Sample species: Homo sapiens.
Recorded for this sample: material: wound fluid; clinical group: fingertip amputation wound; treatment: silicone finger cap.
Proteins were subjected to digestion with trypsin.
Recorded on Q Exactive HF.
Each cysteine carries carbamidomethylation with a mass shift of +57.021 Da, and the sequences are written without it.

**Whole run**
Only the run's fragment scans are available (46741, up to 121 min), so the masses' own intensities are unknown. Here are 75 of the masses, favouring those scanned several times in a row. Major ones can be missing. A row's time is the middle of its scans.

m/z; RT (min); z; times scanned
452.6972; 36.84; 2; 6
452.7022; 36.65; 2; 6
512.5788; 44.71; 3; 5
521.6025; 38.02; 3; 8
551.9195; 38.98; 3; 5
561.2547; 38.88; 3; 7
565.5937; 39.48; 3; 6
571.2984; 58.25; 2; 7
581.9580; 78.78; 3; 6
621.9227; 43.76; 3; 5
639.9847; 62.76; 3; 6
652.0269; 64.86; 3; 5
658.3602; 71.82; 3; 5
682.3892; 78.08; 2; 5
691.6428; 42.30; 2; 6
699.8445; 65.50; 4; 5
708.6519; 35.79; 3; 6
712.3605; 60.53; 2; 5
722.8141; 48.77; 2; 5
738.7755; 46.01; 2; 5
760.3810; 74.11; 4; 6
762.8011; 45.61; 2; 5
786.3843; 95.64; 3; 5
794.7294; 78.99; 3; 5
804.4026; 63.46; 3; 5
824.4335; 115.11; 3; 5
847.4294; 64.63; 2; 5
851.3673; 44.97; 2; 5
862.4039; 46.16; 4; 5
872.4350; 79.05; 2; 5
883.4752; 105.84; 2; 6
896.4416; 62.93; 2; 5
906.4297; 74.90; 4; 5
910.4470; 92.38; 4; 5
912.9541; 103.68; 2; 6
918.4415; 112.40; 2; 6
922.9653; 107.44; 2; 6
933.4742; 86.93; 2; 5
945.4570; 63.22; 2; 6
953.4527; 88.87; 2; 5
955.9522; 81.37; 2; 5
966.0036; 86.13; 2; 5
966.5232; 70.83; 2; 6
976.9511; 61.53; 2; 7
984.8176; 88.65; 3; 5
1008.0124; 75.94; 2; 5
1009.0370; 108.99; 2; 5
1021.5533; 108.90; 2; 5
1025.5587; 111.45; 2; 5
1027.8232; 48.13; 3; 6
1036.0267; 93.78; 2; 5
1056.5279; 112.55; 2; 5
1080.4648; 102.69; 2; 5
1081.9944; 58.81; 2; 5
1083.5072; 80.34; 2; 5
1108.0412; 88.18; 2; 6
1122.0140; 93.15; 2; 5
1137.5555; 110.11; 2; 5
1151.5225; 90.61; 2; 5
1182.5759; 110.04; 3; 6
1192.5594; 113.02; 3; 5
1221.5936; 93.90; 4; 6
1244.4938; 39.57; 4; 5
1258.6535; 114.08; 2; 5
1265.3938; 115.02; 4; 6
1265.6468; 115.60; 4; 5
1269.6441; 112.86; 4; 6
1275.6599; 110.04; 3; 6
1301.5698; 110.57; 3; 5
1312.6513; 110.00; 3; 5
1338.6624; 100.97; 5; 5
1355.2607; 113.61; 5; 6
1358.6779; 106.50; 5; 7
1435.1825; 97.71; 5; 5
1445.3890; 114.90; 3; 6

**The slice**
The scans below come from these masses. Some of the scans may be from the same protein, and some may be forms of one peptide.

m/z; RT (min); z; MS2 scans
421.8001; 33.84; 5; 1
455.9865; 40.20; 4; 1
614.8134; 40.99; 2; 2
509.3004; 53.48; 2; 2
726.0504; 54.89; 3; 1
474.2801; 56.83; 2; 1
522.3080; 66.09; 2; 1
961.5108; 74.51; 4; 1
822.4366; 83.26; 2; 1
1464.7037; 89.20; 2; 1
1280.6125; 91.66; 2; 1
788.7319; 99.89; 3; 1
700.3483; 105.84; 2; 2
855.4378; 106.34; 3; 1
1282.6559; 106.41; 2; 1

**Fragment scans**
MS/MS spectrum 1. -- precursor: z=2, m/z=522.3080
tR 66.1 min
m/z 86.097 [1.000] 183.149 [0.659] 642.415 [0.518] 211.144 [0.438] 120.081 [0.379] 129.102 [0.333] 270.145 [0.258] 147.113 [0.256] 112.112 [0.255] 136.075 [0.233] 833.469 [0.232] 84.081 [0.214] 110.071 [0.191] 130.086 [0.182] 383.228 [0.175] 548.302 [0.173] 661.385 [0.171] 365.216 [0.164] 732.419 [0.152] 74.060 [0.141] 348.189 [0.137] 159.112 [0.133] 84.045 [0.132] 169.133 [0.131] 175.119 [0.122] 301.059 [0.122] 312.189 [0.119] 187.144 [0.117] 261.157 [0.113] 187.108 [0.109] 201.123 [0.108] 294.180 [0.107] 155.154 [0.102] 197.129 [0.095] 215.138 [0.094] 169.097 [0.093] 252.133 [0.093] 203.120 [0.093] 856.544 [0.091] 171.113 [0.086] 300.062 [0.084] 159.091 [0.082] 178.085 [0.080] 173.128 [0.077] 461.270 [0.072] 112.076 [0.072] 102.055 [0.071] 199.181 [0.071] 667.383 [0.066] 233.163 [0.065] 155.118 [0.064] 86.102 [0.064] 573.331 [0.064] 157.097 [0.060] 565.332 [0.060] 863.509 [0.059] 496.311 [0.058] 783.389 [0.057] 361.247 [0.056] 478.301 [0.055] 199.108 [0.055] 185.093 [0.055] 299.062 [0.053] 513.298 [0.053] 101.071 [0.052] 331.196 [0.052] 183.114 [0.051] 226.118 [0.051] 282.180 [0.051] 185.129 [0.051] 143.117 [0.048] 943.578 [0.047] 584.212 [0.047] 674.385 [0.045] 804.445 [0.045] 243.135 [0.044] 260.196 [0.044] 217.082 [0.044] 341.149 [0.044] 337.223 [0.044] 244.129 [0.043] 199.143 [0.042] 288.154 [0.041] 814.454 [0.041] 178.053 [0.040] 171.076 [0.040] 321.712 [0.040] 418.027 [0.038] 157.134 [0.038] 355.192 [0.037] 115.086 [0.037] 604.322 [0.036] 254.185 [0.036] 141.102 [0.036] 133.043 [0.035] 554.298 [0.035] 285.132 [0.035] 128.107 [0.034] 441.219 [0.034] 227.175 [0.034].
Assignments: 147.113 (y1); 261.157 (y2); 348.189 (y3); 461.270 (y4); 548.302 (y5); 661.385 (y6); 331.196 (y6 2+); 732.419 (y7); 833.469 (y8); 211.144 (b2); 312.189 (b3); 383.228 (b4); 496.311 (b5); 129.102 (y1-H2O); 130.086 (y1-NH3); 244.129 (y2-NH3); 294.180 (b3-H2O); 365.216 (b4-H2O); 478.301 (b5-H2O); 565.332 (b6-H2O); 112.112 (a1); 183.149 (a2); 513.298 (prec-H2O 2+); 157.134 (internal AL-CO); 173.128 (internal LS-CO); 183.114 (internal LS-H2O); 185.129 (internal AL); 201.123 (internal LS); 270.145 (internal SLS-H2O); 288.154 (internal SLS); 74.060 (imm. T); 84.081 (imm. K-NH3); 86.097 (imm. L/I)
Top hit: (+26)-LATALSLSNK
Estimated confidence: strong
Source protein: Apolipoprotein B-100 (APOB, P04114)

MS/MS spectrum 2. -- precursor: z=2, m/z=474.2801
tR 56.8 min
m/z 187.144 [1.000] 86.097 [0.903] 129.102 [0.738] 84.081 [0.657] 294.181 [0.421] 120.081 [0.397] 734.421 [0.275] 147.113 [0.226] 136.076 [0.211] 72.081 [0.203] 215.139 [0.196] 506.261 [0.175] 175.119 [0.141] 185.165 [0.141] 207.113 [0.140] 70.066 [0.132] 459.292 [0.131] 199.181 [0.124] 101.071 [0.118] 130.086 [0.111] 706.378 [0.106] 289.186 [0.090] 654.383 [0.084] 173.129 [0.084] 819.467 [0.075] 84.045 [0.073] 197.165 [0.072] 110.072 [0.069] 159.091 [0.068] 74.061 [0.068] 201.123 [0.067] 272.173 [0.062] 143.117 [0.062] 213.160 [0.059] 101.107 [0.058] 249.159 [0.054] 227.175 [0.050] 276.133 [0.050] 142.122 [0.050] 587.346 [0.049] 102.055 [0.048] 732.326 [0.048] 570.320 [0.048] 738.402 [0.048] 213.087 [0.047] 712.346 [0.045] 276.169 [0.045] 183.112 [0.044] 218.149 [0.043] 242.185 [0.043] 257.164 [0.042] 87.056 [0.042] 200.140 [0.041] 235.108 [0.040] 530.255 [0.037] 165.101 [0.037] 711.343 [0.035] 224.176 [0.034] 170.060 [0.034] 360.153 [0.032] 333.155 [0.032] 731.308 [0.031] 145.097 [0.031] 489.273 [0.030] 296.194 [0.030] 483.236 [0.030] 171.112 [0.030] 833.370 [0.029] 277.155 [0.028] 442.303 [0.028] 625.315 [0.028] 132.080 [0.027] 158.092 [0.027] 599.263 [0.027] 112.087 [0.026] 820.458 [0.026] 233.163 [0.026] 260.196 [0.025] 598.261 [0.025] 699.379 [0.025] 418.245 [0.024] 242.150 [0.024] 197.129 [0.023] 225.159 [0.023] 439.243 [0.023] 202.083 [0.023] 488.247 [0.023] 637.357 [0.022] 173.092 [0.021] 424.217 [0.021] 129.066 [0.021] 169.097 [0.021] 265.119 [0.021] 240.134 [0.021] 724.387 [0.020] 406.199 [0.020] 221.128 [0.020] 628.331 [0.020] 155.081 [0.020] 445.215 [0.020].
Assignments: 147.113 (y1); 294.181 (y2); 506.261 (y4); 706.378 (y6); 819.467 (y7); 242.185 (b2); 442.303 (b4); 654.383 (b6); 129.102 (y1-H2O); 130.086 (y1-NH3); 276.169 (y2-H2O); 277.155 (y2-NH3); 488.247 (y4-H2O); 224.176 (b2-H2O); 225.159 (b2-NH3); 637.357 (b6-NH3); 101.107 (a1); 360.153 (internal PDF); 70.066 (imm. P); 84.081 (imm. K-NH3); 86.097 (imm. L/I); 120.081 (imm. F)
Top hit: KLSLPDFK
Estimated confidence: very strong
Source protein: Apolipoprotein B-100 (APOB, P04114)

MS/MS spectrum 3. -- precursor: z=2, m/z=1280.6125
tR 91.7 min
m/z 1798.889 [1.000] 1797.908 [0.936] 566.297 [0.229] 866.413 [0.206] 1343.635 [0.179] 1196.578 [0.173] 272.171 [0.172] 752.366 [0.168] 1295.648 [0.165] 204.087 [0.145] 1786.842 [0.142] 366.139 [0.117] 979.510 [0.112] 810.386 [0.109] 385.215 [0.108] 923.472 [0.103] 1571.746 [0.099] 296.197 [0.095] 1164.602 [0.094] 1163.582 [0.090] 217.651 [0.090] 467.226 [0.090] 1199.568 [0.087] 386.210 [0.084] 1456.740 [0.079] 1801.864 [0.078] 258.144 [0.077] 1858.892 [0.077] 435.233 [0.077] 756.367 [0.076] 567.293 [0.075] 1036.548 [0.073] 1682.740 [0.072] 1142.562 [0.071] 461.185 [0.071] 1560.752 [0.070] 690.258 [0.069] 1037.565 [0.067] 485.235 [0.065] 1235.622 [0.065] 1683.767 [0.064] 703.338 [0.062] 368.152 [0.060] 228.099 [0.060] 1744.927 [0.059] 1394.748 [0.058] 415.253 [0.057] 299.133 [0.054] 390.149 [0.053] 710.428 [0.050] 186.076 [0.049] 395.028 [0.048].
Assignments: 566.297 (y4); 752.366 (y5); 866.413 (y6); 979.510 (y7); 1142.562 (y8); 1343.635 (y10); 1456.740 (y11); 1571.746 (y12); 1786.842 (y14); 415.253 (b4); 703.338 (b6); 258.144 (y2-NH3); 386.210 (y3-NH3); 296.197 (b3-H2O); 756.367 (b7-H2O); 1199.568 (b11-H2O)
Top hit: VTITCQASQDISNYLNWYQQK
Estimated confidence: very strong
Source protein: Immunoglobulin kappa variable 1-33 (IGKV1-33, P01594)

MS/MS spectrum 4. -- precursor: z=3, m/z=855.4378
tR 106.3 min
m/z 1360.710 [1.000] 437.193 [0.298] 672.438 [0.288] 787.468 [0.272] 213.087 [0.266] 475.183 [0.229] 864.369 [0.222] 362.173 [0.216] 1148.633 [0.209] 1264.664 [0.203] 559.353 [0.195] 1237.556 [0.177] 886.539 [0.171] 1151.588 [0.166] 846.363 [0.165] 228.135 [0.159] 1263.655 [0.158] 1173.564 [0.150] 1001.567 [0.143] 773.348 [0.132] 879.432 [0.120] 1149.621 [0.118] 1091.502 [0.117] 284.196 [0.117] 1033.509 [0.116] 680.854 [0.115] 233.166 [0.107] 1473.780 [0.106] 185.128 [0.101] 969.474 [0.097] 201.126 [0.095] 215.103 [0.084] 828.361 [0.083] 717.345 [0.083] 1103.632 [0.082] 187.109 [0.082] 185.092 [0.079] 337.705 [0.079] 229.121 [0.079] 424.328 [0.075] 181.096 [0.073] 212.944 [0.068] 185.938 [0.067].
Assignments: 559.353 (y5); 672.438 (y6); 787.468 (y7); 886.539 (y8); 1001.567 (y9); 1148.633 (y10); 1263.655 (y11); 1360.710 (y12); 680.854 (y12 2+); 1473.780 (y13); 864.369 (b8); 1091.502 (b10); 846.363 (b8-H2O); 185.092 (internal PD-CO); 187.109 (internal DV-CO); 213.087 (internal PD); 215.103 (internal DV); 228.135 (internal VQ); 362.173 (internal FDV); 475.183 (internal PDFD); 1264.664 (y11 13C)
Top hit: QSMTLSSEVQIPDFDVDLGTILR
Estimated confidence: strong
Source protein: Apolipoprotein B-100 (APOB, P04114)

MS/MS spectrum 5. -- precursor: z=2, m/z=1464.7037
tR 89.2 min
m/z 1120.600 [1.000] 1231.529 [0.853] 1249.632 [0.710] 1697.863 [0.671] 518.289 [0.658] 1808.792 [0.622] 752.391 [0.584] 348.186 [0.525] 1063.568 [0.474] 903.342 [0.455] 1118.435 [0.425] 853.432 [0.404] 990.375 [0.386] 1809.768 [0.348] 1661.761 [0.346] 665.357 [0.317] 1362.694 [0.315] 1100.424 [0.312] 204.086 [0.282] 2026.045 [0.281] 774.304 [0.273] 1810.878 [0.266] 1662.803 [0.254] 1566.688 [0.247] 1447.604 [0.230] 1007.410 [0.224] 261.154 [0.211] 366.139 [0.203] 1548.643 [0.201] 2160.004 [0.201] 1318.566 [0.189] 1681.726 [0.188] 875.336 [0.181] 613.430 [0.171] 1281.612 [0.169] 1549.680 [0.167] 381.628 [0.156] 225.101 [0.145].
Assignments: 261.154 (y2); 348.186 (y3); 518.289 (y5); 665.357 (y6); 752.391 (y7); 853.432 (y8); 1063.568 (y10); 1120.600 (y11); 1249.632 (y12); 1697.863 (y16); 2026.045 (y19); 774.304 (b7); 903.342 (b8); 990.375 (b9); 1118.435 (b10); 1231.529 (b11); 1318.566 (b12); 1808.792 (b16); 1281.612 (y24-NH3 2+); 1100.424 (b10-H2O); 1447.604 (b13-H2O); 1548.643 (b14-H2O); 1661.761 (b15-H2O)
Top hit: FSDEGTHESQISFTIEGPLTSFGLSNK
Estimated confidence: very strong
Source protein: Apolipoprotein B-100 (APOB, P04114)

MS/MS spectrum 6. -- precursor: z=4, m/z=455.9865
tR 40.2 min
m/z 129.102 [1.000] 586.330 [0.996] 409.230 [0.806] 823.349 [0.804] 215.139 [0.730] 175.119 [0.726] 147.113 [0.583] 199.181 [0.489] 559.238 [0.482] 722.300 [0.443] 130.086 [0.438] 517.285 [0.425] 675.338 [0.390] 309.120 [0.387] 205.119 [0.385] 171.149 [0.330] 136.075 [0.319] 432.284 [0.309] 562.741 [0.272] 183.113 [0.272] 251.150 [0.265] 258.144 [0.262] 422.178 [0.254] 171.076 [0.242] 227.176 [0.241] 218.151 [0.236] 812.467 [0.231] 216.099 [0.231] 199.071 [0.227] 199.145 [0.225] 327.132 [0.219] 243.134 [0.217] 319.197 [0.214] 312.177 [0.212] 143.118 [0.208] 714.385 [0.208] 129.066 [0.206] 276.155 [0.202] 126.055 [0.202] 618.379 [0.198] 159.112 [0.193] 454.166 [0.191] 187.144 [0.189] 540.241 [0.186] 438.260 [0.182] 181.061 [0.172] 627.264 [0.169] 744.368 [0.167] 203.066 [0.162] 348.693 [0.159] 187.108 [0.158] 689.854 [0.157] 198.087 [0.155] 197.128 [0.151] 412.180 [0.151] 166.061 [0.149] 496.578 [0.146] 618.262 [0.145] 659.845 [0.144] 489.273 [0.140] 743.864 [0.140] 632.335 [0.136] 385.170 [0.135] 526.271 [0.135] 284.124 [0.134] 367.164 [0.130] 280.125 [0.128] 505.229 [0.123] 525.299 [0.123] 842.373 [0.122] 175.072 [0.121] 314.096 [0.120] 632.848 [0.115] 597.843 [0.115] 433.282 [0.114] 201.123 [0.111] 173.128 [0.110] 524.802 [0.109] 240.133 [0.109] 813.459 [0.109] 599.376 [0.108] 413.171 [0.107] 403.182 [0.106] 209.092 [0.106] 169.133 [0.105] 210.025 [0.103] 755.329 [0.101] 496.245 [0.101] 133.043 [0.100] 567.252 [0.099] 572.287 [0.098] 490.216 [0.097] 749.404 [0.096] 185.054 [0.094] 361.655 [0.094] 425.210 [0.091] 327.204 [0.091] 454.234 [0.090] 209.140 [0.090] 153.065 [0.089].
Assignments: 147.113 (y1); 218.151 (y2); 319.197 (y3); 432.284 (y4); 618.379 (y6); 812.467 (y8); 524.802 (y10 2+); 632.335 (y12 2+); 689.854 (y13 2+); 216.099 (b2); 505.229 (b9 2+); 129.102 (y1-H2O); 130.086 (y1-NH3); 201.123 (y2-NH3); 198.087 (b2-H2O); 199.071 (b2-NH3); 327.132 (b3-NH3); 425.210 (b4-H2O); 540.241 (b5-H2O); 627.264 (b6-H2O); 755.329 (b7-H2O); 525.299 (y10 2+ 13C)
Top hit: QSQVDSQHVGHSVLTAK
Estimated confidence: very strong
Source protein: Apolipoprotein B-100 (APOB, P04114)

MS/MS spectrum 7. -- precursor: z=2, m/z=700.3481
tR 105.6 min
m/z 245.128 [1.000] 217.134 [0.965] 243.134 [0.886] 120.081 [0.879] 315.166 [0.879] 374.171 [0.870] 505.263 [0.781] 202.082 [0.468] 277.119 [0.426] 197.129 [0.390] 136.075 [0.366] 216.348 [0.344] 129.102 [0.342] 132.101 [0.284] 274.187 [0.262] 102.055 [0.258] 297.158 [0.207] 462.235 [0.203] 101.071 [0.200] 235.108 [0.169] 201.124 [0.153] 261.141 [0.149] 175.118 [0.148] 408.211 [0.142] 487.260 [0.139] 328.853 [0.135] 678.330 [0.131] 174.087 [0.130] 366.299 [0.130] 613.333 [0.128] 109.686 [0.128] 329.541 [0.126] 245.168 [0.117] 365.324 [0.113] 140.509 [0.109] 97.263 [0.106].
Assignments: 132.101 (y1); 261.141 (y2); 408.211 (y3); 505.263 (y4); 202.082 (b2); 315.166 (b3); 462.235 (b4); 243.134 (y2-H2O); 487.260 (y4-H2O); 297.158 (b3-H2O); 678.330 (b6-H2O); 174.087 (a2); 201.124 (internal SL); 217.134 (internal PF-CO); 235.108 (internal FS); 245.128 (internal PF); 277.119 (internal FE); 374.171 (internal PFE); 101.071 (imm. Q); 102.055 (imm. E); 120.081 (imm. F)
Top hit: NSLFFSAQPFEI
Estimated confidence: very strong
Source protein: Apolipoprotein B-100 (APOB, P04114)

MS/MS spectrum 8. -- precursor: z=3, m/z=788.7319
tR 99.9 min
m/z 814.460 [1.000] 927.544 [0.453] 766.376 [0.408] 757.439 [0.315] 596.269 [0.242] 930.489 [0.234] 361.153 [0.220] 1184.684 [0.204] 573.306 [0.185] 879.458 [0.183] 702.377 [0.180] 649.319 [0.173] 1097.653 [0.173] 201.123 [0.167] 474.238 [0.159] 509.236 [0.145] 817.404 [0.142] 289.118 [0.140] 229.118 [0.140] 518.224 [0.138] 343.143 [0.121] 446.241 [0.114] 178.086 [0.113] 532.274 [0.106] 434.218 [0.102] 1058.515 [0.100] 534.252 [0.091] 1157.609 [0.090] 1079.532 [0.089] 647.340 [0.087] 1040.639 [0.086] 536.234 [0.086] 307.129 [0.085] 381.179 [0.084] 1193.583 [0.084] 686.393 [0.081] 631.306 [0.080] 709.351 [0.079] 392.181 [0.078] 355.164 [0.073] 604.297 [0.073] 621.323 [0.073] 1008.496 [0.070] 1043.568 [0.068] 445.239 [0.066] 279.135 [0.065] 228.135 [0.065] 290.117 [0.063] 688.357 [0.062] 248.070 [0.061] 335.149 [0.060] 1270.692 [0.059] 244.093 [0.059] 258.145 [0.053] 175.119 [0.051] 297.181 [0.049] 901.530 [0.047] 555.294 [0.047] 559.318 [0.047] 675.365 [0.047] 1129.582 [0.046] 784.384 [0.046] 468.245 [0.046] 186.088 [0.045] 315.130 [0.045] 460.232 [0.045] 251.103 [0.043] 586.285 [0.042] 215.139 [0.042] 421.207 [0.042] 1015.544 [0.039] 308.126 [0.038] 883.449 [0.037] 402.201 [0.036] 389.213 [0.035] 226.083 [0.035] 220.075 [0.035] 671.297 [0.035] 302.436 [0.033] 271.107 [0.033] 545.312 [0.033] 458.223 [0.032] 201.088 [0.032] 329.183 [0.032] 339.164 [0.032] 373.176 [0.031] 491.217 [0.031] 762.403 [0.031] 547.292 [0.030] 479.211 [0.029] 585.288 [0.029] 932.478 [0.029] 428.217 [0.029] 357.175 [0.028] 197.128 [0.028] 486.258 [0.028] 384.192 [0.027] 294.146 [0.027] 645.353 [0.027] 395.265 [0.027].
Assignments: 294.146 (y2); 381.179 (y3); 509.236 (y5); 596.269 (y6); 709.351 (y7); 766.376 (y8); 879.458 (y9); 1008.496 (y10); 1079.532 (y11); 1193.583 (y12); 248.070 (b2); 361.153 (b3); 474.238 (b4); 573.306 (b5); 686.393 (b6); 1058.515 (b9); 445.239 (y5-CH4SO); 532.274 (y6-CH4SO); 645.353 (y7-CH4SO); 702.377 (y8-CH4SO); 1015.544 (y11-CH4SO); 1129.582 (y12-CH4SO); 343.143 (b3-H2O); 555.294 (b5-H2O); 220.075 (a2); 446.241 (a4); 545.312 (a5); 258.145 (internal GLS); 315.130 (internal NAE); 329.183 (internal LSGA); 339.164 (internal LEN-H2O); 357.175 (internal LEN)
Top hit: CSLLVLENELNAELGLSGASM(ox)K
Estimated confidence: very strong
Source protein: Apolipoprotein B-100 (APOB, P04114)
Further peaks fit a co-eluting peptide: DLYSGLIGPLIVCR, charge 2, m/z 788.43; its peaks: 175.119 (y1); 229.118 (b2); 335.149 (y2); 392.181 (b3); 434.218 (y3); 479.211 (b4); 536.234 (b5); 649.319 (b6); 757.439 (y6); 762.403 (b7); 814.460 (y7); 927.544 (y8); 1097.653 (y10); 1184.684 (y11)

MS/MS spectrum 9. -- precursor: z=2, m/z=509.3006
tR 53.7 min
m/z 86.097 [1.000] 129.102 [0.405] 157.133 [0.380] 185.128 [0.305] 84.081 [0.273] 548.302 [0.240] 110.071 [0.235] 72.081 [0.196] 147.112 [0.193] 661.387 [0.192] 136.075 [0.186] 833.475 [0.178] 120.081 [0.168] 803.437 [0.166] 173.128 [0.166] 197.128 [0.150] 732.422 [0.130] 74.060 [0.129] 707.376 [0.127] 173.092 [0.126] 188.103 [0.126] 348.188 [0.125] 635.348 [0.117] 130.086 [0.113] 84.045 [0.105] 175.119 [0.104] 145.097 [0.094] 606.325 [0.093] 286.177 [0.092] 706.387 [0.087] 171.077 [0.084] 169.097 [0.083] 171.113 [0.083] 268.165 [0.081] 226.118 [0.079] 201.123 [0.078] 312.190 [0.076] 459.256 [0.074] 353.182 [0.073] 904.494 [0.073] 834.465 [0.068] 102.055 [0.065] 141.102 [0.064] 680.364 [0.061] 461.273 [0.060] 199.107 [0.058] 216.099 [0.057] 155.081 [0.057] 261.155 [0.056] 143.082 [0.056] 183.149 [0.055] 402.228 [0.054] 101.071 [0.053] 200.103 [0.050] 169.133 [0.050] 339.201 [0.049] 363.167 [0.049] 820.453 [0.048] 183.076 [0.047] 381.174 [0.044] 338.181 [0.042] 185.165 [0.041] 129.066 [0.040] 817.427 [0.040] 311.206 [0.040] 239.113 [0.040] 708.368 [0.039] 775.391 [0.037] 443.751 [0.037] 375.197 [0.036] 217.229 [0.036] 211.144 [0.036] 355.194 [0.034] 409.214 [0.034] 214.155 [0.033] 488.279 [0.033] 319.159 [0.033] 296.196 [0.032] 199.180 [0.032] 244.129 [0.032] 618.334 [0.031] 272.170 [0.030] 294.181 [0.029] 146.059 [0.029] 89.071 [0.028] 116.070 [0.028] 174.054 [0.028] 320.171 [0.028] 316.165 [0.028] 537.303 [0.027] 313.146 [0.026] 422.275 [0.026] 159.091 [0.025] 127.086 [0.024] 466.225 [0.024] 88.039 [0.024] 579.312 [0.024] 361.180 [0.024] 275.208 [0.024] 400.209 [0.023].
Compared with scan 1, the neutral mass is about 26.01 Da lighter. The peaks in common include scan 1's y1, y2, y3, y4, y5, y6, y7 and y8. Moved by the same mass: scan 1's b2 to 185.128, b3 to 286.177.
Assignments: 147.112 (y1); 261.155 (y2); 348.188 (y3); 461.273 (y4); 548.302 (y5); 661.387 (y6); 732.422 (y7); 833.475 (y8); 185.128 (b2); 286.177 (b3); 129.102 (y1-H2O); 130.086 (y1-NH3); 244.129 (y2-NH3); 443.751 (y9-H2O 2+); 268.165 (b3-H2O); 339.201 (b4-H2O); 157.133 (a2); 74.060 (imm. T); 84.081 (imm. K-NH3); 86.097 (imm. L/I)
Top hit: LATALSLSNK
Estimated confidence: very strong
Source protein: Apolipoprotein B-100 (APOB, P04114)
Further peaks fit a co-eluting peptide: NTPAFLAER, charge 2, m/z 509.77; its peaks: 175.119 (y1); 216.099 (b2); 375.197 (y3); 488.279 (y4); 635.348 (y5); 706.387 (y6); 803.437 (y7)

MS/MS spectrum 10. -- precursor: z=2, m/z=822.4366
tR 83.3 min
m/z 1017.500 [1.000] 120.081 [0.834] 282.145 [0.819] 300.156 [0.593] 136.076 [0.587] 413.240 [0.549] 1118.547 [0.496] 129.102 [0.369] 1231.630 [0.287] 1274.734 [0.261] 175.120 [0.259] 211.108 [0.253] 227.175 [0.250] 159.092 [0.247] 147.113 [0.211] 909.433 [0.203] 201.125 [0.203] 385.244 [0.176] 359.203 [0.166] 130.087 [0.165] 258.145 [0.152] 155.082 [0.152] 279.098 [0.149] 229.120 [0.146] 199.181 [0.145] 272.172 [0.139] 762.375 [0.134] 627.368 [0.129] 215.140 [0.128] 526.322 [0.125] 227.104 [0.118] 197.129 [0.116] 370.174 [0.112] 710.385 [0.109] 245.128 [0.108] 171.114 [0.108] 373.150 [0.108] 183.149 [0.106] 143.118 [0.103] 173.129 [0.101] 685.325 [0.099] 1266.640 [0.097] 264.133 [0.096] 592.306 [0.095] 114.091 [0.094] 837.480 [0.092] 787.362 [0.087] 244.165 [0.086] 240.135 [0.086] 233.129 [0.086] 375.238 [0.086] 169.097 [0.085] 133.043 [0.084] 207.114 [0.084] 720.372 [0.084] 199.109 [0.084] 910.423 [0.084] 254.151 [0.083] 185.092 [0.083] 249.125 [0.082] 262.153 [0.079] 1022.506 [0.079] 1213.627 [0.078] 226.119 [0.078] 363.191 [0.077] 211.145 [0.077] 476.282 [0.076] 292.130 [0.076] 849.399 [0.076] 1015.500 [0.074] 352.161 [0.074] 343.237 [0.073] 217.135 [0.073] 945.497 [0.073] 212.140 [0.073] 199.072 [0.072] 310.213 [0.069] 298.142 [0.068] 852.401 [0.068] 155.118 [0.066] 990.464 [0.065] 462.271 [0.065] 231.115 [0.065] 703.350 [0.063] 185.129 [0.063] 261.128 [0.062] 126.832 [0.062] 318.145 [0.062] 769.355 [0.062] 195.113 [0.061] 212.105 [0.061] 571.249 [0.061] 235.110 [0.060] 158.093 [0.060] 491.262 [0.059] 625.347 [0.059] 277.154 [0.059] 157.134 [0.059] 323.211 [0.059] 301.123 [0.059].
Assignments: 147.113 (y1); 491.262 (y4); 592.306 (y5); 720.372 (y6); 849.399 (y7); 1017.500 (y9); 1118.547 (y10); 1231.630 (y11); 229.120 (b2); 300.156 (b3); 413.240 (b4); 526.322 (b5); 627.368 (b6); 129.102 (y1-H2O); 130.087 (y1-NH3); 703.350 (y6-NH3); 1213.627 (y11-H2O); 211.108 (b2-H2O); 282.145 (b3-H2O); 114.091 (a1); 201.125 (a2); 385.244 (a4); 298.142 (internal PAE); 159.092 (imm. W)
Top hit: (ac)-VSALLTPAEQTGTWK
Estimated confidence: strong
Source protein: Apolipoprotein B-100 (APOB, P04114)

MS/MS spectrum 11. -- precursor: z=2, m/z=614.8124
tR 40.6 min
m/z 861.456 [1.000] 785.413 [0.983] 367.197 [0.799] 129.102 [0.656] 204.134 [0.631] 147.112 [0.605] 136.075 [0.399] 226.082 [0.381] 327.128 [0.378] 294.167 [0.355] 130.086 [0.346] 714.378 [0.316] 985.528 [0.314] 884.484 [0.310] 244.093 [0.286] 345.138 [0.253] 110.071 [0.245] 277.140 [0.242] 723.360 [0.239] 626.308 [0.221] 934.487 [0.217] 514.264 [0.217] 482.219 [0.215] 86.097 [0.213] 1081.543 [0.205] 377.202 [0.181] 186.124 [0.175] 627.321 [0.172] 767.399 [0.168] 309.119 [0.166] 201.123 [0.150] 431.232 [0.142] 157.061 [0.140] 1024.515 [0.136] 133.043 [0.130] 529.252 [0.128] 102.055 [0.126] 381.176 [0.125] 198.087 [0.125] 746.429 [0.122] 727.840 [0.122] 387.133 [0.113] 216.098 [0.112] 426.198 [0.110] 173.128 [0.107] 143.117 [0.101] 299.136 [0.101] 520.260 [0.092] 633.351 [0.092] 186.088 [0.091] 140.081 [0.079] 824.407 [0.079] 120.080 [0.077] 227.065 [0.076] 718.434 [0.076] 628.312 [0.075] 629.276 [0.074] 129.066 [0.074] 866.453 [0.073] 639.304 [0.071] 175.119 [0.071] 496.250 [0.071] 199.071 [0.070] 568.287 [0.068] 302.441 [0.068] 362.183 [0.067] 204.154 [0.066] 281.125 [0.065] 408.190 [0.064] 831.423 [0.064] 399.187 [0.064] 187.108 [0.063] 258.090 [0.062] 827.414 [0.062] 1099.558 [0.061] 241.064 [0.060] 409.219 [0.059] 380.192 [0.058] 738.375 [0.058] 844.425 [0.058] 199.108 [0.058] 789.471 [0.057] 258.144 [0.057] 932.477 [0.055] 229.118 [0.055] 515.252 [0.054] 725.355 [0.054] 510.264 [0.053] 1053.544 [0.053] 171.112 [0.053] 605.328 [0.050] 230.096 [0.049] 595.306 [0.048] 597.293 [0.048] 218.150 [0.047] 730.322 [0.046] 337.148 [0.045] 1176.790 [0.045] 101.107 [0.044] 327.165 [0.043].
Assignments: 147.112 (y1); 377.202 (y3); 514.264 (y4); 714.378 (y6); 785.413 (y7); 884.484 (y8); 985.528 (y9); 1099.558 (y10); 244.093 (b2); 345.138 (b3); 515.252 (b5); 129.102 (y1-H2O); 130.086 (y1-NH3); 258.144 (y2-H2O); 496.250 (y4-H2O); 767.399 (y7-H2O); 226.082 (b2-H2O); 227.065 (b2-NH3); 327.128 (b3-H2O); 426.198 (b4-H2O); 102.055 (a1); 216.098 (a2); 409.219 (internal ASLH); 86.097 (imm. L/I); 101.107 (imm. K); 110.071 (imm. H)
Top hit: (ac)-SNTVASLHTEK
Estimated confidence: strong
Source protein: Apolipoprotein B-100 (APOB, P04114)

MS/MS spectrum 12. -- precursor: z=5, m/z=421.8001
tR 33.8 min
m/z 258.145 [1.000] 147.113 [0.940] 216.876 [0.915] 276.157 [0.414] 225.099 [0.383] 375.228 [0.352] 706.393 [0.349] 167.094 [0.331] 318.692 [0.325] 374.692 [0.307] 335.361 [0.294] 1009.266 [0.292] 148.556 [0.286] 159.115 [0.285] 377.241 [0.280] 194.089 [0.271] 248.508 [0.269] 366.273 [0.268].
Assignments: 147.113 (y1); 276.157 (y2); 375.228 (y3); 706.393 (y6); 258.145 (y2-H2O)
Top hit: DDKHEQDM(ox)VNGIMLSVEK picked at isotope +1
Estimated confidence: weak
Also possible: DDKHEQDMVNGIM(ox)LSVEK picked at isotope +1 (very weak)
The fragments leave the site open.
Source protein: Apolipoprotein B-100 (APOB, P04114), if the peptide is right

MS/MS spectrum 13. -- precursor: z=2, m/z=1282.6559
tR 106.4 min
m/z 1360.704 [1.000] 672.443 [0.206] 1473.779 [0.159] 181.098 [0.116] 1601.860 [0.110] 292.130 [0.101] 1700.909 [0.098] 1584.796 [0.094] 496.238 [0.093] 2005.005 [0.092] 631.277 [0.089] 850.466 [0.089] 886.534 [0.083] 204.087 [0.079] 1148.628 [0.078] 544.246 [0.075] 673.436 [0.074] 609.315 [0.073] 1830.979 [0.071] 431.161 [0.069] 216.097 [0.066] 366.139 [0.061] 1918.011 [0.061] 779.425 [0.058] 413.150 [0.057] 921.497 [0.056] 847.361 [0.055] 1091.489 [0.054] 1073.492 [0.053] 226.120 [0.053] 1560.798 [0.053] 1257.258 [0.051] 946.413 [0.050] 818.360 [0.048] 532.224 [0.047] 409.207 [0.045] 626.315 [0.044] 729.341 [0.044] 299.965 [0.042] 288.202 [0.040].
The same neutral mass as scan 4, at another charge and at about the same time. Shared peaks include scan 4's b10, y6, y8, y10, y12 and y13.
Assignments: 288.202 (y2); 672.443 (y6); 886.534 (y8); 1148.628 (y10); 1360.704 (y12); 1473.779 (y13); 1601.860 (y14); 1700.909 (y15); 216.097 (b2); 1091.489 (b10); 1584.796 (y14-NH3); 431.161 (b4-NH3); 544.246 (b5-NH3); 631.277 (b6-NH3); 847.361 (b8-NH3); 946.413 (b9-NH3); 1073.492 (b10-H2O)
Top hit: QSMTLSSEVQIPDFDVDLGTILR
Estimated confidence: strong
Source protein: Apolipoprotein B-100 (APOB, P04114)

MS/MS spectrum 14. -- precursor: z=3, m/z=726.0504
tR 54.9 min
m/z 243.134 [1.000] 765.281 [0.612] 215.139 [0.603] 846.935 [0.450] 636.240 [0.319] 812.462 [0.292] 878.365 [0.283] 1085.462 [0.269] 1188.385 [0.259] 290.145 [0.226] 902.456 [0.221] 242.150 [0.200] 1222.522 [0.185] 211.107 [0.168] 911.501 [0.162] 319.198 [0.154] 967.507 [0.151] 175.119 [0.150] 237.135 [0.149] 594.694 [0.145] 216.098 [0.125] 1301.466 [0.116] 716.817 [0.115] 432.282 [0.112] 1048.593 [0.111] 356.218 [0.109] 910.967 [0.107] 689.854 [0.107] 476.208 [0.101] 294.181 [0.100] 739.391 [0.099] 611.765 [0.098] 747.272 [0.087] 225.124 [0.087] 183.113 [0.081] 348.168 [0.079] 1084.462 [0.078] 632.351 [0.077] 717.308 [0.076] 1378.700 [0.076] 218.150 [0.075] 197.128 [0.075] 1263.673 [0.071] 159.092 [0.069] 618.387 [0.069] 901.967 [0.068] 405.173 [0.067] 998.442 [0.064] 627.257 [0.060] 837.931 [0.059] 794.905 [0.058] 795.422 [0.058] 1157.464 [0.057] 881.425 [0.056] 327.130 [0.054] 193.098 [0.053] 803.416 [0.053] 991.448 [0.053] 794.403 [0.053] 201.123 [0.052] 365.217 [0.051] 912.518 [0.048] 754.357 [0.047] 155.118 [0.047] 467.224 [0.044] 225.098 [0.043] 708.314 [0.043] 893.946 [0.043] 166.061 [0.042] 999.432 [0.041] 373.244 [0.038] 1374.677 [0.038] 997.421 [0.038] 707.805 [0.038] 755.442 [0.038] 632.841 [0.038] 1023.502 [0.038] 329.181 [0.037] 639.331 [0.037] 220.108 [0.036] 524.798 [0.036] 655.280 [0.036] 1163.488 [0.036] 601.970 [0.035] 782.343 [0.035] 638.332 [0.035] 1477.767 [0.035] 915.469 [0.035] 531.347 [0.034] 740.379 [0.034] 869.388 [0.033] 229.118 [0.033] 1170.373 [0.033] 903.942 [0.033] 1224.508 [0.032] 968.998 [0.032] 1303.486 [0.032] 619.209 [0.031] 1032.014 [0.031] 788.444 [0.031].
Against scan 6, the neutral mass is about 355.21 Da heavier. Shared peaks include scan 6's y2, y3, y4, y6, y8, y10 2+ and y13 2+.
Assignments: 218.150 (y2); 319.198 (y3); 432.282 (y4); 531.347 (y5); 618.387 (y6); 755.442 (y7); 812.462 (y8); 1048.593 (y10); 524.798 (y10 2+); 1263.673 (y12); 632.351 (y12 2+); 1378.700 (y13); 689.854 (y13 2+); 1477.767 (y14); 739.391 (y14 2+); 803.416 (y15 2+); 846.935 (y16 2+); 910.967 (y17 2+); 967.507 (y18 2+); 1032.014 (y19 2+); 243.134 (b2); 356.218 (b3); 201.123 (y2-NH3); 794.403 (y15-H2O 2+); 794.905 (y15-NH3 2+); 837.931 (y16-H2O 2+); 901.967 (y17-H2O 2+); 902.456 (y17-NH3 2+); 1023.502 (y19-NH3 2+); 225.124 (b2-H2O); 215.139 (a2); 216.098 (internal QS); 225.098 (internal HS); 237.135 (internal HV); 242.150 (internal IQ); 329.181 (internal IQS)
Top hit: LEIQSQVDSQHVGHSVLTAK
Estimated confidence: very strong
Source protein: Apolipoprotein B-100 (APOB, P04114)

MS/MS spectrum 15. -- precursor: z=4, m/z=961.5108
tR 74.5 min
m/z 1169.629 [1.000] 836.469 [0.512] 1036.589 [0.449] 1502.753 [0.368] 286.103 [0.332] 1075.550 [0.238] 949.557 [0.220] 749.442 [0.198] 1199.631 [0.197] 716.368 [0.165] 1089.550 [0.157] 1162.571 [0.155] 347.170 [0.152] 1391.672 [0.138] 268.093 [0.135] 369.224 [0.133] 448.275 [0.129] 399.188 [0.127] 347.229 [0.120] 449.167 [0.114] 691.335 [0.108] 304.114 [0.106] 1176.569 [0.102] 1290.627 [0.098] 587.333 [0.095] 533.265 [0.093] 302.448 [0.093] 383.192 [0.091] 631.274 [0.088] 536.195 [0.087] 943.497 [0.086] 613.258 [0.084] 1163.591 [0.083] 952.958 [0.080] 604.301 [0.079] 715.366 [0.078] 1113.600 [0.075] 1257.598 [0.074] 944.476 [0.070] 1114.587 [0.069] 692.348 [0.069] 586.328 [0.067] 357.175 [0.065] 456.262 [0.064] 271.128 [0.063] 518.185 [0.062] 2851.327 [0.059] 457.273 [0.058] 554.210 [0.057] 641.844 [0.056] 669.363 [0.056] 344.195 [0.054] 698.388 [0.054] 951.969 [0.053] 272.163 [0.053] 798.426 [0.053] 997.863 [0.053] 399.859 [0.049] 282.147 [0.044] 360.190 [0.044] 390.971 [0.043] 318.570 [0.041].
Assignments: 347.170 (y3); 533.265 (y5); 604.301 (y6); 691.335 (y7); 1075.550 (y11); 1162.571 (y12); 1290.627 (y13); 1391.672 (y14)
Top hit: VPAQLLGLLLLWLSGARCDIQMTQSPSSLSASVGDR picked at isotope +3
Estimated confidence: weak
Source protein: Immunoglobulin kappa variable 1-33 (IGKV1-33, P01594), if the peptide is right

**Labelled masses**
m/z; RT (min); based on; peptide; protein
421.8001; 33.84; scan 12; DDKHEQDM(ox)VNGIMLSVEK picked at isotope +1 (only a guess); APOB, if the peptide is right
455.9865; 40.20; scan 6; QSQVDSQHVGHSVLTAK; APOB
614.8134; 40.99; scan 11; (ac)-SNTVASLHTEK; APOB
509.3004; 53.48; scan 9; LATALSLSNK; APOB
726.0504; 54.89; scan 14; LEIQSQVDSQHVGHSVLTAK; APOB
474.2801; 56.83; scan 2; KLSLPDFK; APOB
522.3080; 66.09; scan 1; (+26)-LATALSLSNK; APOB
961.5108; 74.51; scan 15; VPAQLLGLLLLWLSGARCDIQMTQSPSSLSASVGDR picked at isotope +3 (uncertain); IGKV1-33, if the peptide is right
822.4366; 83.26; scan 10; (ac)-VSALLTPAEQTGTWK; APOB
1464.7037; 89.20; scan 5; FSDEGTHESQISFTIEGPLTSFGLSNK; APOB
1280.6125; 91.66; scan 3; VTITCQASQDISNYLNWYQQK; IGKV1-33
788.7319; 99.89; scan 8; CSLLVLENELNAELGLSGASM(ox)K; APOB
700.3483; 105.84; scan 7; NSLFFSAQPFEI; APOB
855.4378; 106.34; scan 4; QSMTLSSEVQIPDFDVDLGTILR; APOB
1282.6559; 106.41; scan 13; QSMTLSSEVQIPDFDVDLGTILR; APOB

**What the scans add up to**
- Scans 1, 2, 4, 5, 6, 7, 8, 9, 10, 11, 13 and 14: 10 peptides of Apolipoprotein B-100 (APOB, P04114). These scans cover residues 1056-1078, 1662-1683, 1968-1982, 2854-2864, 2936-2962, 2986-3005, 3035-3046, 3314-3321 and 3395-3404 of its 4563 residues. Scan 12 may belong here too.